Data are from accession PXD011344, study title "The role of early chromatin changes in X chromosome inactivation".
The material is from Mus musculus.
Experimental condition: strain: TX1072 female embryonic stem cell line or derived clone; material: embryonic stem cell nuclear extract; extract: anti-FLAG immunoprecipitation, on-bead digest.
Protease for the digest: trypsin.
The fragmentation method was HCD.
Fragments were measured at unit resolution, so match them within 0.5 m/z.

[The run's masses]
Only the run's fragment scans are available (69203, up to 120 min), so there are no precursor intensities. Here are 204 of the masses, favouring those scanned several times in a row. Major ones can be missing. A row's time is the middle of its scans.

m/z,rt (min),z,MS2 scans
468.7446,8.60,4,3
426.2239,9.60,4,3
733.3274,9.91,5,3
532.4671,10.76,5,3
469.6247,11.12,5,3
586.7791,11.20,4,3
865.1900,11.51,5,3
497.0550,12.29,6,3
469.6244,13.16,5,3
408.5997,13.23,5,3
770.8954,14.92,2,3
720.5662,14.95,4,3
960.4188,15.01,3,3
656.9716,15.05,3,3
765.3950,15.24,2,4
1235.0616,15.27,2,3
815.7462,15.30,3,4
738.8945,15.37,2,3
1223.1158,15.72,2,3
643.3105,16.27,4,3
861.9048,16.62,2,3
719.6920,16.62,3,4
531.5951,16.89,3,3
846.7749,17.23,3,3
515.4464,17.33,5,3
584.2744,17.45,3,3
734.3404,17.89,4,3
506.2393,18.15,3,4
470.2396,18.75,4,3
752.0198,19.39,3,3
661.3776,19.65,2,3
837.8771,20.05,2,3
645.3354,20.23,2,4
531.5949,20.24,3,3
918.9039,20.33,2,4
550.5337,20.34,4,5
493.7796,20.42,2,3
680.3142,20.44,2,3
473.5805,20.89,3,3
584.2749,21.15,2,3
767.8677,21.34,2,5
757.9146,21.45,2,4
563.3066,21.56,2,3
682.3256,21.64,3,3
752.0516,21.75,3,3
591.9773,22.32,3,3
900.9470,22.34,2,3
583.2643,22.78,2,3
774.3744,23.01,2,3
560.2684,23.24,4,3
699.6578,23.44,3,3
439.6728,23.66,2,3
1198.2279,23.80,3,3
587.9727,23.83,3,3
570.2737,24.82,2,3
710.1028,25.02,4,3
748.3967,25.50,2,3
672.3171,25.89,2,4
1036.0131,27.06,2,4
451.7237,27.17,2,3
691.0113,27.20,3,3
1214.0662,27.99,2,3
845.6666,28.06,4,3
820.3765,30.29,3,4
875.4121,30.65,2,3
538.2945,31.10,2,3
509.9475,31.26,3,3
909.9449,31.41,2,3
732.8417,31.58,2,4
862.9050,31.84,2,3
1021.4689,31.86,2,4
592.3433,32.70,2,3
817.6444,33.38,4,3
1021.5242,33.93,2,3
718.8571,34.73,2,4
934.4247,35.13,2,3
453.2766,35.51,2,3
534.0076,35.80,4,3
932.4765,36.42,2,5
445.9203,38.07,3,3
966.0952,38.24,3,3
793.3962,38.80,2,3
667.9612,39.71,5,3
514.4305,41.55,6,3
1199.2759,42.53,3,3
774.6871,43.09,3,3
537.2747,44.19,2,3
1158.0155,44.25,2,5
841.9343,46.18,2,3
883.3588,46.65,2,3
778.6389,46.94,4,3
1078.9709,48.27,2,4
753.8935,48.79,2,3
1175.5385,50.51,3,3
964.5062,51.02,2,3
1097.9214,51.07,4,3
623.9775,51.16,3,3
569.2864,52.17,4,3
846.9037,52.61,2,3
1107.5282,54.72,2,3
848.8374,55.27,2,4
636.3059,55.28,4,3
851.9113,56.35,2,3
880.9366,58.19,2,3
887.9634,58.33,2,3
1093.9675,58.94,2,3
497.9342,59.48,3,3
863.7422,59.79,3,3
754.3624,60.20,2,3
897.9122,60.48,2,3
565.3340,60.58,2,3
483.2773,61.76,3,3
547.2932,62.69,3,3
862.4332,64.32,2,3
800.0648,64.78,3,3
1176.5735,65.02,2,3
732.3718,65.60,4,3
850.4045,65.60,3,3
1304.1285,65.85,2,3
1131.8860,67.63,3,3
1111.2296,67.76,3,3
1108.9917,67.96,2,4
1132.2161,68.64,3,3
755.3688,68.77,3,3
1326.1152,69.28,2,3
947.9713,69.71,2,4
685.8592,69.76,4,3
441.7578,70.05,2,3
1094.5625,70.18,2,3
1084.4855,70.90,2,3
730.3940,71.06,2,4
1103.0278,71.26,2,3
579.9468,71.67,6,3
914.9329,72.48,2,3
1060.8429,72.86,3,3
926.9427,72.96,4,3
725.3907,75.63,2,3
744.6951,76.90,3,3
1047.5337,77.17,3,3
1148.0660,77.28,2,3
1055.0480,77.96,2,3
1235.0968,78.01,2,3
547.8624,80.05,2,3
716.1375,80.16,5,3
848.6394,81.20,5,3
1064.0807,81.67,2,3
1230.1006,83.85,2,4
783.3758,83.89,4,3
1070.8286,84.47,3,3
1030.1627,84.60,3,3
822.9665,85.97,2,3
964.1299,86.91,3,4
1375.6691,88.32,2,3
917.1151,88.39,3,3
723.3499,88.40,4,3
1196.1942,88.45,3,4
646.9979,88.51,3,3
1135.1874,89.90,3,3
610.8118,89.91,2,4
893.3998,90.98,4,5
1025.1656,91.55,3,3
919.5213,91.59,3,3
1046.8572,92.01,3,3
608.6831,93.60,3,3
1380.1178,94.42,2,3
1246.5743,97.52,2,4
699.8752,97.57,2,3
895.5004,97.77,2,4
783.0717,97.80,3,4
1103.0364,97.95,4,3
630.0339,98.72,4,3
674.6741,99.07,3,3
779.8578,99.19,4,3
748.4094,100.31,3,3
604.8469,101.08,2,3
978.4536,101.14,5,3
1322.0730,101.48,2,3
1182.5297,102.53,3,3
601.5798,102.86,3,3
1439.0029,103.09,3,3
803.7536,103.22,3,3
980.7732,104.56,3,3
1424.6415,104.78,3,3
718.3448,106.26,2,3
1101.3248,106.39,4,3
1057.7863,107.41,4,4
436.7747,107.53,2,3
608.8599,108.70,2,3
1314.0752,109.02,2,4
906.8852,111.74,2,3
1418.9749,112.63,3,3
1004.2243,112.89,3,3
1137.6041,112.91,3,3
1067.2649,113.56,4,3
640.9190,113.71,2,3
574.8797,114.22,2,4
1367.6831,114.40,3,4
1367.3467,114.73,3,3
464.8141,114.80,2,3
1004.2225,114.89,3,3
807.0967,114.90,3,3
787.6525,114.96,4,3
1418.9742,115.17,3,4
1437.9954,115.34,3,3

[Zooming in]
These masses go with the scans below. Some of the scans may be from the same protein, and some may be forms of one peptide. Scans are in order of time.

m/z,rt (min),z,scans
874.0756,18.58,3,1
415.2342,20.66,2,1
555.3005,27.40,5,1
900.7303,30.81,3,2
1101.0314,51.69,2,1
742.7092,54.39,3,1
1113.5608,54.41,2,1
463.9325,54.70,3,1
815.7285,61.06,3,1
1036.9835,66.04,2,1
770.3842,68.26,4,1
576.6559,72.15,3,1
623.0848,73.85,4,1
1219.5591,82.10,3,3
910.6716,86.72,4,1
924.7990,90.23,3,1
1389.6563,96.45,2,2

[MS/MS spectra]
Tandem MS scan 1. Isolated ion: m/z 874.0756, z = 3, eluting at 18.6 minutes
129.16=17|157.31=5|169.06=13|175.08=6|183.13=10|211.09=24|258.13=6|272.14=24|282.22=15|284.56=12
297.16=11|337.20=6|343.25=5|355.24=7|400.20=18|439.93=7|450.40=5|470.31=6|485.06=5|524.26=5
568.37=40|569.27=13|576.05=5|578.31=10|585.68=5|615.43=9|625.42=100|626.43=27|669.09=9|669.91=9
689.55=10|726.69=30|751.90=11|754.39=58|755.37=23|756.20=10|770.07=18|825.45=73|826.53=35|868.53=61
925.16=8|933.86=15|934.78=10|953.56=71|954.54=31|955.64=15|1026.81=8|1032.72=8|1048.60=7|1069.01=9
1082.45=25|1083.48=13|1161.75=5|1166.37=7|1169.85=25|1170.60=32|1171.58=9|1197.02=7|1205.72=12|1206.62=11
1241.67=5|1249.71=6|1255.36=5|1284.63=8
Labelled peaks: {"625.42": "y7+", "825.45": "y9+", "953.56": "y11+", "868.53": "precursor-H2O+++", "754.39": "y8+", "568.37": "y6+", "826.53": "y9+ isotope", "954.54": "y11+ isotope", "726.69": "b14++", "626.43": "y7+ isotope", "1169.85": "y24++ or y13+", "1082.45": "y12+", "272.14": "y2+", "211.09": "b2+", "755.37": "y8+ isotope", "770.07": "b15++", "400.20": "y4+", "282.22": "b3+", "933.86": "b19++", "1083.48": "y12+ isotope", "569.27": "y6+ isotope", "1205.72": "y25++", "578.31": "b6+", "183.13": "a2+", "669.09": "b13++", "925.16": "b19-H2O++", "1284.63": "y14+", "175.08": "y1+", "1249.71": "b12+", "343.25": "y3+", "524.26": "b10++", "450.40": "b5+", "585.68": "y13++"}
Proposed peptide: LPAPAKPEQDSDSDSEGAAEGPAGAPR [firm, 99%]
Source protein: NFATC2-interacting protein (Nfatc2ip, O09130)

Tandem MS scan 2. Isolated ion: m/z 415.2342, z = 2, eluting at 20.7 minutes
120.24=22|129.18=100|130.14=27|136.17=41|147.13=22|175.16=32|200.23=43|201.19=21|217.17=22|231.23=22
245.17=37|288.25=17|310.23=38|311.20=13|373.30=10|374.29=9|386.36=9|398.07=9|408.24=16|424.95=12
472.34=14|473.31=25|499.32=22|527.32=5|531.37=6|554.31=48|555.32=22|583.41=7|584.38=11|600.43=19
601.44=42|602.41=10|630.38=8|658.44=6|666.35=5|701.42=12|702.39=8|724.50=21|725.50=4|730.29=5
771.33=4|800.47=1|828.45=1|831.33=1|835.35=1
Labelled peaks: {"129.18": "y1-H2O+", "200.23": "b2+", "499.32": "y5+", "147.13": "y1+", "701.42": "y7+", "584.38": "b6+", "630.38": "y6+", "666.35": "b7-NH3+", "527.32": "b5+"}
Proposed peptide: QAMVPGVK [good, 90%]
Source protein: Isoform 2 of RAS protein activator like-3 (Rasal3, Q8C2K5-2)

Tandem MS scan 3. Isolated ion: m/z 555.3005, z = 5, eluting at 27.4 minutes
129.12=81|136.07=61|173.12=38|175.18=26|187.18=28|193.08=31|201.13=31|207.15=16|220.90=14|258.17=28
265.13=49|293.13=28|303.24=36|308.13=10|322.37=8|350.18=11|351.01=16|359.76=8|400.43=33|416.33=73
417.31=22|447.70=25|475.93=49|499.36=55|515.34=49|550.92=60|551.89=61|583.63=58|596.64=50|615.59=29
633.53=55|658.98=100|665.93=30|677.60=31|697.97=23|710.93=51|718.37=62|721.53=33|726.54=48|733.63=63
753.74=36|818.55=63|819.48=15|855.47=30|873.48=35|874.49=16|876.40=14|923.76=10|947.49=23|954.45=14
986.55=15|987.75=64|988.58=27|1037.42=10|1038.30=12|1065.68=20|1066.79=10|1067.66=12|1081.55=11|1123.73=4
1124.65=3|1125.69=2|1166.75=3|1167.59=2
Labelled peaks: {"658.98": "b16+++", "416.33": "y3+", "987.75": "b16++", "551.89": "precursor-H2O^5", "550.92": "y14+++", "710.93": "b18+++", "596.64": "y15+++", "515.34": "y4+", "753.74": "b19+++ or y19+++", "303.24": "y2+", "873.48": "b7+", "400.43": "y7++", "193.08": "b3++", "201.13": "a2+", "855.47": "b7-H2O+", "175.18": "y1+", "417.31": "y3+ isotope", "1065.68": "b18++", "351.01": "y6++", "874.49": "b7+ isotope", "986.55": "b8+", "308.13": "b5++", "1037.42": "b17++", "322.37": "y5++", "1123.73": "b9+"}
Proposed peptide: LDRETEELHHDRVTLEVGKVIQR [firm, 99%]
Source protein: Endothelial differentiation-related factor 1 (Edf1, Q9JMG1)

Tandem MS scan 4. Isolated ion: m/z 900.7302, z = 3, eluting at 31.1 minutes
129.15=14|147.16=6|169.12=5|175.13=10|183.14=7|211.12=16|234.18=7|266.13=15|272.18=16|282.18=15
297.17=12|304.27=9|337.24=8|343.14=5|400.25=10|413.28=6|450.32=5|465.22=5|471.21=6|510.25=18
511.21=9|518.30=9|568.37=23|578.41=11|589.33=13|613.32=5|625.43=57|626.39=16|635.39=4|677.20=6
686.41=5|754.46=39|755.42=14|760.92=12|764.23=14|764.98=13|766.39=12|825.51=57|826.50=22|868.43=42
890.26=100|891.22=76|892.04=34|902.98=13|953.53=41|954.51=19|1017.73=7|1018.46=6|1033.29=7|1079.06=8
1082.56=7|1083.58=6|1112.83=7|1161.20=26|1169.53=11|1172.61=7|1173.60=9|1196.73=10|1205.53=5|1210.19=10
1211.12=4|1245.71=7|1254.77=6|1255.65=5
Labelled peaks: {"625.43": "y7+", "825.51": "y9+", "868.43": "precursor-H3PO4+++", "953.53": "y11+", "754.46": "y8+", "1161.20": "y24-H3PO4++", "568.37": "y6+", "826.50": "y9+ isotope", "954.51": "y11+ isotope", "211.12": "b2+", "626.39": "y7+ isotope", "272.18": "y2+", "282.18": "b3+", "755.42": "y8+ isotope", "902.98": "b17++", "766.39": "b14++", "760.92": "b15-H3PO4++", "1169.53": "y13+", "578.41": "b6+", "1196.73": "y25-H3PO4++ or b11-H2O+", "400.25": "y4+", "175.13": "y1+", "1210.19": "y24++", "1082.56": "y12+", "1112.83": "y23-H3PO4++", "183.14": "a2+", "1083.58": "y12+ isotope", "413.28": "y9++", "1254.77": "b26-H2O++", "471.21": "y5+", "686.41": "y15++", "450.32": "b5+", "343.14": "y3+"}
Proposed peptide: LPAPAKPEQDS[Phospho]DSDSEGAAEGPAGAPR [tentative, 50%]; else LPAPAKPEQDSDS[Phospho]DSEGAAEGPAGAPR [speculative, 35%]
Source protein: NFATC2-interacting protein (Nfatc2ip, O09130)

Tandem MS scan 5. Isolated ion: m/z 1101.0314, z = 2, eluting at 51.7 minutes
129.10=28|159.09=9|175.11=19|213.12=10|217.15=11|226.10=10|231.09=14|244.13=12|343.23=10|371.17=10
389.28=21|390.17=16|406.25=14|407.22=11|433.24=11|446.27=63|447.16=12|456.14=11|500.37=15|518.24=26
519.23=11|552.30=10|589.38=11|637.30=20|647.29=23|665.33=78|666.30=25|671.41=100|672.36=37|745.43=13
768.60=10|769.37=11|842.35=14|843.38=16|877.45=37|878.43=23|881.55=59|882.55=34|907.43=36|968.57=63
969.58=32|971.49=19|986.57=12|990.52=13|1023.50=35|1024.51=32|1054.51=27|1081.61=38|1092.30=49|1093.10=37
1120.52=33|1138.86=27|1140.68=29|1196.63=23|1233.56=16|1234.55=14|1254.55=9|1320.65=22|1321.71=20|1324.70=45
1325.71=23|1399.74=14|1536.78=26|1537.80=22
Labelled peaks: {"671.41": "y6+", "665.33": "b5+", "968.57": "y9+", "446.27": "y4+", "881.55": "y8+", "1092.30": "precursor-H2O++", "1324.70": "y12+", "1081.61": "y10+", "877.45": "b7+", "672.36": "y6+ isotope", "907.43": "y16++", "882.55": "y8+ isotope", "1120.52": "b9+", "969.58": "y9+ isotope", "518.24": "b4+", "1536.78": "y14+", "666.30": "b5+ isotope", "878.43": "b7+ isotope", "1325.71": "y12+ isotope", "1196.63": "y11+", "647.29": "b5-H2O+", "1320.65": "b11+", "1537.80": "y14+ isotope", "389.28": "b3+", "637.30": "a5+", "1321.71": "b11+ isotope", "175.11": "y1+", "971.49": "y17++", "1233.56": "b10+", "500.37": "b4-H2O+", "1399.74": "b12-H2O+", "1234.55": "b10+ isotope", "745.43": "b6-NH3+", "447.16": "y4+ isotope", "244.13": "y2-H2O+", "519.23": "b4+ isotope", "371.17": "b3-H2O+"}
Proposed peptide: KMEEFPDQDISPLPQPSSR [firm, 99%]
Source protein: NFATC2-interacting protein (Nfatc2ip, O09130)

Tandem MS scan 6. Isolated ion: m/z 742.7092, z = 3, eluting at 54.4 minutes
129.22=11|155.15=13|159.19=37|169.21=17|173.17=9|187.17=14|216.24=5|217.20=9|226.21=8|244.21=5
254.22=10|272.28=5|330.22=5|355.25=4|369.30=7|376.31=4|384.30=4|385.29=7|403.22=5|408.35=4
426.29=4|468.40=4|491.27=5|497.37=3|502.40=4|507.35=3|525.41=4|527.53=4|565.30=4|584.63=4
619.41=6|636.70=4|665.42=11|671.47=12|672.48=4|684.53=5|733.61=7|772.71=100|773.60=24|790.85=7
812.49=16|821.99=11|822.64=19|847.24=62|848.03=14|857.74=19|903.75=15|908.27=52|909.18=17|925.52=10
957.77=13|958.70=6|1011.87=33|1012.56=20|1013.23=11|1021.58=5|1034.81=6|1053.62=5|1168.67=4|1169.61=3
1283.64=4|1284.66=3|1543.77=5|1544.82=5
Labelled peaks: {"772.71": "y13++", "908.27": "y16++", "159.19": "b2+", "857.74": "y15++", "812.49": "y7+", "957.77": "y17++", "671.47": "y18+++", "821.99": "y14++", "665.42": "y6+", "129.22": "y1-H2O+", "925.52": "y8+", "226.21": "y2-H2O+", "1034.81": "y19++", "1053.62": "y9+", "244.21": "y2+", "1544.82": "b15-NH3+", "216.24": "b3+", "1543.77": "y13+", "1168.67": "y10+", "527.53": "y9++", "502.40": "y5+", "1169.61": "y10+ isotope"}
Proposed peptide: SAGPVTAVPYDDKIFYNSGPK [firm, 99%]
Source protein: Tudor domain-containing protein 3 (Tdrd3, Q91W18)

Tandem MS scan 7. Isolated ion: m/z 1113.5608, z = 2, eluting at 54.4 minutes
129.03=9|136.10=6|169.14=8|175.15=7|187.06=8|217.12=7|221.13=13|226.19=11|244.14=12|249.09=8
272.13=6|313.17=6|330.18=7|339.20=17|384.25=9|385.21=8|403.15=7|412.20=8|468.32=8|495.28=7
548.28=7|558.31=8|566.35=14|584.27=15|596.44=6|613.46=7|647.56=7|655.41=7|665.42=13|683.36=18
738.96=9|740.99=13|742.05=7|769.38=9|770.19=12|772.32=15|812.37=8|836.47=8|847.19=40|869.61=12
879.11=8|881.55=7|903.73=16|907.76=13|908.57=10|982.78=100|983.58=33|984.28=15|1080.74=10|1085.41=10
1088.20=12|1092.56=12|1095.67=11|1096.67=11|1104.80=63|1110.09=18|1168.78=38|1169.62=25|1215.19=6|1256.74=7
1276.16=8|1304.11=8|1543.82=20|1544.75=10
Same neutral mass as scan 6, in a different charge state and at about the same time. Shared peaks include scan 6's y2+, y7+, y10+ and y13+.
Labelled peaks: {"1104.80": "precursor-H2O++", "1168.78": "y10+", "1169.62": "y10+ isotope", "1543.82": "y13+", "683.36": "b8+", "584.27": "b7+", "566.35": "b7-H2O+", "665.42": "y6+ or b8-H2O+", "244.14": "y2+", "226.19": "y2-H2O+", "129.03": "y1-H2O+", "384.25": "a5+", "812.37": "y7+", "412.20": "b5+", "655.41": "a8+", "495.28": "b6-H2O+", "313.17": "b4+", "136.10": "Imm-Y"}
Proposed peptide: SAGPVTAVPYDDKIFYNSGPK [good, 90%]
Source protein: Tudor domain-containing protein 3 (Tdrd3, Q91W18)

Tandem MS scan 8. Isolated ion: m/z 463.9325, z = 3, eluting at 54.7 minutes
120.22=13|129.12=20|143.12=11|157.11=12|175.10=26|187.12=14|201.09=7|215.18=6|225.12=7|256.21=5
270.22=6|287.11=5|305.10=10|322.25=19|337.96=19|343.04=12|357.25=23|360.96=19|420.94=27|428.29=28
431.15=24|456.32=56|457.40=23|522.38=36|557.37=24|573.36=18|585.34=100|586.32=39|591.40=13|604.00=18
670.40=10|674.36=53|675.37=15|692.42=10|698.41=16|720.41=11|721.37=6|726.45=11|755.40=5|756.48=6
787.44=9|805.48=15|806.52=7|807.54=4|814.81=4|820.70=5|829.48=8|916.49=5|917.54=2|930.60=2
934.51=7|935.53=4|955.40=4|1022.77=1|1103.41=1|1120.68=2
Labelled peaks: {"585.34": "b5+", "456.32": "b4+", "586.32": "b5+ isotope", "522.38": "y4+", "428.29": "a4+", "175.10": "y1+", "557.37": "a5+", "457.40": "b4+ isotope", "357.25": "b3+", "129.12": "a1+", "322.25": "y2+", "573.36": "y5-H2O+", "698.41": "b6+", "805.48": "y7+", "591.40": "y5+", "120.22": "Imm-F", "157.11": "y1-H2O+", "692.42": "y6+", "305.10": "y2-NH3+", "787.44": "y7-H2O+", "934.51": "y8+", "806.52": "y7+ isotope", "270.22": "b2+", "916.49": "y8-H2O+", "935.53": "y8+ isotope", "955.40": "b9+", "917.54": "y8-H2O+ isotope", "1120.68": "y10+"}
Proposed peptide: RLSVELTS[Dehydrated]SLFR [good, 85%]
Source protein: Catenin beta-1 (Ctnnb1, Q02248)

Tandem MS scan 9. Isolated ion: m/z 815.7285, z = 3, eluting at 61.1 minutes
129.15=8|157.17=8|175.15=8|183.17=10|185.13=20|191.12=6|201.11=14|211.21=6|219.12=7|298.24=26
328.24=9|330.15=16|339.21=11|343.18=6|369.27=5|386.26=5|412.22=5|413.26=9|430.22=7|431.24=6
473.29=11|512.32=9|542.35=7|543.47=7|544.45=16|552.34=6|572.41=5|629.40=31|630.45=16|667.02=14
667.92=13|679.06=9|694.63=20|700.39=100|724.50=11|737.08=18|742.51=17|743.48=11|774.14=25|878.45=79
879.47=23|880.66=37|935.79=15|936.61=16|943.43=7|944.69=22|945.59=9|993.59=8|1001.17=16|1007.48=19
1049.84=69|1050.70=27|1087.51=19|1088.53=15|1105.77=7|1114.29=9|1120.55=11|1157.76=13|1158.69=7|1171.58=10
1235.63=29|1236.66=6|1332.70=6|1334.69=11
Labelled peaks: {"700.39": "y19+++", "1049.84": "y19++", "880.66": "y16++", "629.40": "y6+", "774.14": "y14++", "944.69": "y17++", "742.51": "y7+", "1001.17": "y18++", "630.45": "y6+ isotope", "330.15": "b3-H2O+", "201.11": "b2-H2O+", "667.02": "y12++", "1157.76": "y21++", "473.29": "y4+", "724.50": "y13++ or y7-H2O+", "743.48": "y7+ isotope", "1114.29": "y20++", "157.17": "y1-H2O+", "993.59": "y9+", "175.15": "y1+", "219.12": "b2+", "1332.70": "y12+", "191.12": "a2+", "386.26": "y3+", "369.27": "y3-NH3+", "572.41": "y5+"}
Proposed peptide: MSEPLQNVVDHMANHLGVSPNR [firm, 99%]
Source protein: NFATC2-interacting protein (Nfatc2ip, O09130)

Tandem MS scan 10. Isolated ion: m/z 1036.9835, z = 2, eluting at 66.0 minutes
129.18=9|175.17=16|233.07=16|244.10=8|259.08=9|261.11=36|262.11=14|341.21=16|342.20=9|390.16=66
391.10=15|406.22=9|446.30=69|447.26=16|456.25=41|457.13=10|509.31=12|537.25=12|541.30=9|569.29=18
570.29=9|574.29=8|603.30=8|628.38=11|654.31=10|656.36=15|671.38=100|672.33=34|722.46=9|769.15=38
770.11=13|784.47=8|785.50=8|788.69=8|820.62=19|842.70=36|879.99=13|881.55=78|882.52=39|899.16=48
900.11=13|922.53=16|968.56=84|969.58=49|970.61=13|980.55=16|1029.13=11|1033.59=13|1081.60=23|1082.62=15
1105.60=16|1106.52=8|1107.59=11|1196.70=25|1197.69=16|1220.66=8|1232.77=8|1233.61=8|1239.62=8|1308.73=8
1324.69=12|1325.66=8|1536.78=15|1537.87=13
Against scan 5, the neutral mass is about 128.10 Da lighter. Recurring here: that scan's y4+, y6+, y8+, y9+, y10+, y11+, y12+ and y14+. Moved by the same mass: that scan's b3+ to 261.11 (b2+ here), b4+ to 390.16 (b3+ here), b5+ to 537.25 (b4+ here), b10+ to 1105.60 (b9+ here).
Labelled peaks: {"671.38": "y6+", "968.56": "y9+", "881.55": "y8+", "446.30": "y4+", "390.16": "b3+", "969.58": "y9+ isotope", "882.52": "y8+ isotope", "769.15": "y14++", "261.11": "b2+", "842.70": "y15++", "672.33": "y6+ isotope", "1196.70": "y11+", "1081.60": "y10+", "233.07": "a2+", "1197.69": "y11+ isotope", "175.17": "y1+", "1105.60": "b9+", "447.26": "y4+ isotope", "1536.78": "y14+", "391.10": "b3+ isotope", "1082.62": "y10+ isotope", "1537.87": "y14+ isotope", "537.25": "b4+", "1324.69": "y12+", "509.31": "a4+", "541.30": "y10++", "574.29": "y5+", "1325.66": "y12+ isotope", "784.47": "y7+", "1106.52": "b9+ isotope"}
Proposed peptide: MEEFPDQDISPLPQPSSR [firm, 99%]
Source protein: NFATC2-interacting protein (Nfatc2ip, O09130)

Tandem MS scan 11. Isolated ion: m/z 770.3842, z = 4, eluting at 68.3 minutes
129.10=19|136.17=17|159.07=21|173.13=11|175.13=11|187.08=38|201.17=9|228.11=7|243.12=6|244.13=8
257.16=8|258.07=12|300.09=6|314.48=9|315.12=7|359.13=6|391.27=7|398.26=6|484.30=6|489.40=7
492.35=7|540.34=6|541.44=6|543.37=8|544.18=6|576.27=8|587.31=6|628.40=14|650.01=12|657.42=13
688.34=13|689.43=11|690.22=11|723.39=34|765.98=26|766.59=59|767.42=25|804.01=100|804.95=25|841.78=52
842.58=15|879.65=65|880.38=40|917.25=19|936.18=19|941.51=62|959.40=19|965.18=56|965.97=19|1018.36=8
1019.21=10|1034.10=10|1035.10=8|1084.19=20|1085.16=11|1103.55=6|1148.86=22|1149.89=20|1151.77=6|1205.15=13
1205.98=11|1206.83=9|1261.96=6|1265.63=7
Labelled peaks: none
Proposed peptide: no peptide assigned

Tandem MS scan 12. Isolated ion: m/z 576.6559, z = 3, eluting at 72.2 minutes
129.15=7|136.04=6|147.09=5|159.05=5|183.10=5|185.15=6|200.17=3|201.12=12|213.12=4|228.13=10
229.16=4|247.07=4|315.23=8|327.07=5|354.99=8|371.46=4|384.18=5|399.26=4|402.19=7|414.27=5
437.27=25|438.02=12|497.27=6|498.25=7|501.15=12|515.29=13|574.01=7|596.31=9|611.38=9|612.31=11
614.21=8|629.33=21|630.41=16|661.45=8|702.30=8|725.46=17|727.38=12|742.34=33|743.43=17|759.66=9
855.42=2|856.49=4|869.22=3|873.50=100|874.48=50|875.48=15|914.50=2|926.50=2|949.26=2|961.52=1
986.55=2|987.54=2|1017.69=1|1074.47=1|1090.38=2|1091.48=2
Labelled peaks: {"873.50": "y8+", "874.48": "y8+ isotope", "742.34": "b7+", "437.27": "y8++", "629.33": "b6+", "743.43": "b7+ isotope", "725.46": "b7-NH3+", "515.29": "b5+", "612.31": "b6-NH3+", "228.13": "b2+", "611.38": "b6-H2O+", "661.45": "y6+", "315.23": "b3+", "129.15": "y1-H2O+", "402.19": "b4+", "498.25": "b5-NH3+", "497.27": "b5-H2O+", "384.18": "b4-H2O+", "147.09": "y1+", "856.49": "y8-NH3+", "200.17": "a2+", "986.55": "y9+"}
Proposed peptide: VQSSLNLIPDNSSLLK [firm, 99%]
Source protein: NFATC2-interacting protein (Nfatc2ip, O09130)

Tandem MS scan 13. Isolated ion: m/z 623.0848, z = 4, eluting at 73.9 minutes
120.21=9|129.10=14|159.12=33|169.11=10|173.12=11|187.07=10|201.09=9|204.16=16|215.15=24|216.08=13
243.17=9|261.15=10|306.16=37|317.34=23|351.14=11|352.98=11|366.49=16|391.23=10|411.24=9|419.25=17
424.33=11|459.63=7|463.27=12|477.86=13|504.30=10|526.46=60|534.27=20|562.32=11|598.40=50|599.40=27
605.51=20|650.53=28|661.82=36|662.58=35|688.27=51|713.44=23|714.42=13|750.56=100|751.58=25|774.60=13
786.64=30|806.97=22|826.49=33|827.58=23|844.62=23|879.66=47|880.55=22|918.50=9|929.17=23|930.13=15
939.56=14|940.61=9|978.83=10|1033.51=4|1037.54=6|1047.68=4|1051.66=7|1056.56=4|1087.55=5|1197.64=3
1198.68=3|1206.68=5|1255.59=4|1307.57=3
Labelled peaks: {"750.56": "y14++", "879.66": "y17++", "159.12": "y3++", "786.64": "y15++", "317.34": "y3+ or b6++", "713.44": "y13-H2O++", "929.17": "y18++", "806.97": "y23+++", "534.27": "b5+", "204.16": "y2+", "129.10": "y1-H2O+", "939.56": "y9-NH3+", "774.60": "y22+++", "187.07": "y2-NH3+", "978.83": "y19++", "169.11": "b2+", "120.21": "Imm-F", "918.50": "b9+", "940.61": "y9-NH3+ isotope", "459.63": "b9++", "1087.55": "b21++"}
Proposed peptide: APVEHVVADAGAFLRDAPLQDIGK [good, 90%]
Source protein: RNA-binding protein NOB1 (Nob1, Q8BW10)

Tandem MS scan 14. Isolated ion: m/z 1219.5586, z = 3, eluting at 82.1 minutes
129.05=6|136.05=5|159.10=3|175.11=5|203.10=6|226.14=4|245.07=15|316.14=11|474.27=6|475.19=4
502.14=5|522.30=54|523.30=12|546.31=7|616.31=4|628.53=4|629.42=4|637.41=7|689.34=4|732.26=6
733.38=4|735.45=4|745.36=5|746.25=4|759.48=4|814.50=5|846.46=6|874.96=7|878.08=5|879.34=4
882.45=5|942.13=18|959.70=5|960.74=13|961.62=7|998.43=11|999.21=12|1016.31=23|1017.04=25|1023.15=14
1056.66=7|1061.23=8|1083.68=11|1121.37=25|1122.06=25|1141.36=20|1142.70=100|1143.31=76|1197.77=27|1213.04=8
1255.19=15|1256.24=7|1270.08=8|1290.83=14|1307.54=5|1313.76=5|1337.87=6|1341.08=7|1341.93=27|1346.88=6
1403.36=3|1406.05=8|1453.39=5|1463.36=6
Labelled peaks: {"1142.70": "y31+++", "522.30": "y4+", "1197.77": "y22++", "1141.36": "y21++", "942.13": "y17++", "1255.19": "y23++", "1290.83": "y24++", "523.30": "y4+ isotope", "998.43": "y18++", "1341.08": "y25++", "546.31": "b5+", "637.41": "y5+", "732.26": "b6+", "203.10": "a2+", "846.46": "b7+", "175.11": "y1+", "878.08": "y15++", "136.05": "Imm-Y", "159.10": "Imm-W"}
Proposed peptide: TEPM[Oxidation]AWNETADLGLDIGAQGEALGYRQDDPSYR at M+1 [fair, 80%]
Source protein: Catenin beta-1 (Ctnnb1, Q02248), if the peptide is right

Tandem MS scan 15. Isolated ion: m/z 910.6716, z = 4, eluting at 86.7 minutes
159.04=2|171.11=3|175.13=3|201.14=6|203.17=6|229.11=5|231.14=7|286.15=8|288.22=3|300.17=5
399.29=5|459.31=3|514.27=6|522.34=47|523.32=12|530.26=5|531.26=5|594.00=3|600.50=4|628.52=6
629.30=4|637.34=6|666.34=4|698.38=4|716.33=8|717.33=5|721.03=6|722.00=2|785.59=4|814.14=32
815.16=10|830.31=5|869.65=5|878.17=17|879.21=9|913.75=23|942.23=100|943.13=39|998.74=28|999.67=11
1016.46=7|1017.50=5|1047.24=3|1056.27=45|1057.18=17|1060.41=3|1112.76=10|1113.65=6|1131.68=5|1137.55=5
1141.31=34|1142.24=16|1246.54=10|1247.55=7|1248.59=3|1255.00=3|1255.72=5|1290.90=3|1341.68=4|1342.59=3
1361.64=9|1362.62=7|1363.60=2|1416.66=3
Labelled peaks: {"942.23": "y17++", "522.34": "y4+", "1056.27": "y19++", "1141.31": "y21++", "814.14": "y14++", "998.74": "y18++ or b19-H2O++", "913.75": "y16++", "878.17": "y15++", "523.32": "y4+ isotope", "1246.54": "b11+", "1112.76": "y20++", "716.33": "b6+", "231.14": "b2+", "1247.55": "b11+ isotope", "637.34": "y5+", "721.03": "y12++", "203.17": "a2+", "530.26": "b5+", "300.17": "a3+", "830.31": "b7+", "785.59": "y13++", "600.50": "y9++", "698.38": "b6-H2O+", "1060.41": "b9+", "175.13": "y1+", "1416.66": "b13+", "1290.90": "y24++", "459.31": "b4+", "159.04": "Imm-W"}
Proposed peptide: TEPMAWNETADLGLDIGAQGEALGYRQDDPSYR [firm, 99%]
Source protein: Catenin beta-1 (Ctnnb1, Q02248)

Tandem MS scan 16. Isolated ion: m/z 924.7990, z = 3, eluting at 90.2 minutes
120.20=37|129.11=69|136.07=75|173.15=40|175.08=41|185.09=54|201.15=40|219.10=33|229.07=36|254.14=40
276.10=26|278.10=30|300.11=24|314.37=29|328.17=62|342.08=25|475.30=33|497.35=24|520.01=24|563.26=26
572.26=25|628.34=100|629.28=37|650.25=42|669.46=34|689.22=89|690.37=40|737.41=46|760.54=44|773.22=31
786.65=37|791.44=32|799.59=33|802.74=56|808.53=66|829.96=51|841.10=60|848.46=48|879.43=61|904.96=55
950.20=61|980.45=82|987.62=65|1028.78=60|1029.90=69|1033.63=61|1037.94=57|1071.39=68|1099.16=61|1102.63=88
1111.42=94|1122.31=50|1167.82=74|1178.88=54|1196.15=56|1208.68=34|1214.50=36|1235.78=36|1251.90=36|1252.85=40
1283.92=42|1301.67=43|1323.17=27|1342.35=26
Labelled peaks: {"689.22": "b16++", "1167.82": "y25++", "129.11": "y1-H2O+", "841.10": "y27+++", "572.26": "y5+"}
Proposed peptide: GPPGEQGPPGPPGPPGVPGIDGIDGDRGPK at M+1 [tentative, 45%]; else ALVNFTRSIEYSPQLEDASAKEFR at M+1 [speculative, 5%]
Source protein: Collagen alpha-1(IX) chain (Col9a1, Q05722), if the peptide is right

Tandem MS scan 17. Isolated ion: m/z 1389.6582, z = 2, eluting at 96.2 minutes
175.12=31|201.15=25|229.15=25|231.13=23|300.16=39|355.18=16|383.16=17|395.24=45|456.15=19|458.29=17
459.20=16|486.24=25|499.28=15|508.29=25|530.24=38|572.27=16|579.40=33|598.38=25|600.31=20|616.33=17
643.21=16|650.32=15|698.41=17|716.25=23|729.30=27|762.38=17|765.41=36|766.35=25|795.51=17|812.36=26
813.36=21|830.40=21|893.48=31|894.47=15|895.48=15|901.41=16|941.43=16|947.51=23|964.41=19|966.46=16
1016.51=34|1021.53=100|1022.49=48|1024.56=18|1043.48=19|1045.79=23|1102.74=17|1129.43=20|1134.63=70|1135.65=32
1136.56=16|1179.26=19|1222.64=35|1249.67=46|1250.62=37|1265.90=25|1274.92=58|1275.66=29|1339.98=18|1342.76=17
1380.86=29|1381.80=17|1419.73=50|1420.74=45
Relative to scan 15, the neutral mass is about 861.36 Da lighter. Recurring here: scan 15's b2+, b4+, b5+, b6+, b7+ and y1+.
Labelled peaks: {"1021.53": "y10+", "1134.63": "y11+", "1274.92": "y24++", "1419.73": "y14+", "1022.49": "y10+ isotope", "1249.67": "y12+", "395.24": "y3+", "1420.74": "y14+ isotope", "300.16": "a3+", "530.24": "b5+", "1250.62": "y12+ isotope", "765.41": "y7+", "579.40": "y5+", "1135.65": "y11+ isotope", "893.48": "y8+", "175.12": "y1+", "1380.86": "precursor-H2O++", "812.36": "b7-H2O+", "508.29": "y4+", "231.13": "b2+", "947.51": "y9-NH3+", "716.25": "b6+", "830.40": "b7+", "1043.48": "b9-NH3+", "964.41": "y9+", "698.41": "b6-H2O+", "459.20": "b4+", "941.43": "b8-H2O+", "894.47": "y8+ isotope"}
Proposed peptide: TEPMAWNETADLGLDIGAQGEALGYR [firm, 99%]
Source protein: Catenin beta-1 (Ctnnb1, Q02248)

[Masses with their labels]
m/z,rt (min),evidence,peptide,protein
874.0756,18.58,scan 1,LPAPAKPEQDSDSDSEGAAEGPAGAPR,Nfatc2ip
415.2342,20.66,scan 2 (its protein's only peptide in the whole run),QAMVPGVK,Rasal3 (rests on one peptide)
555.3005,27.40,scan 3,LDRETEELHHDRVTLEVGKVIQR,Edf1
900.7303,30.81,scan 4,LPAPAKPEQDS[Phospho]DSDSEGAAEGPAGAPR (site uncertain),Nfatc2ip
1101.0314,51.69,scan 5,KMEEFPDQDISPLPQPSSR,Nfatc2ip
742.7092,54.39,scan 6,SAGPVTAVPYDDKIFYNSGPK,Tdrd3
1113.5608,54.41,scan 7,SAGPVTAVPYDDKIFYNSGPK,Tdrd3
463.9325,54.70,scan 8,RLSVELTS[Dehydrated]SLFR,Ctnnb1
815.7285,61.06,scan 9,MSEPLQNVVDHMANHLGVSPNR,Nfatc2ip
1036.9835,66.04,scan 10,MEEFPDQDISPLPQPSSR,Nfatc2ip
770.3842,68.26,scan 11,no label,-
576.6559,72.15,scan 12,VQSSLNLIPDNSSLLK,Nfatc2ip
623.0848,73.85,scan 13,APVEHVVADAGAFLRDAPLQDIGK,Nob1
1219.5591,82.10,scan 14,TEPM[Oxidation]AWNETADLGLDIGAQGEALGYRQDDPSYR at M+1 (uncertain),"Ctnnb1, if the peptide is right"
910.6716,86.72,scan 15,TEPMAWNETADLGLDIGAQGEALGYRQDDPSYR,Ctnnb1
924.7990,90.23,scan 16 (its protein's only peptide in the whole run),GPPGEQGPPGPPGPPGVPGIDGIDGDRGPK at M+1 (only a guess),"Col9a1, if the peptide is right (rests on one peptide)"
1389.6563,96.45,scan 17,TEPMAWNETADLGLDIGAQGEALGYR,Ctnnb1

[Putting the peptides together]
- Scans 1, 4, 5, 9, 10 and 12: 5 peptides of NFATC2-interacting protein (Nfatc2ip, O09130). These scans cover residues 69-95, 121-136, 181-199 and 275-296 of its 412 residues.
- Scans 8, 15 and 17: 3 peptides of Catenin beta-1 (Ctnnb1, Q02248). These scans cover residues 673-717 of its 781 residues. Scan 14 may belong here too.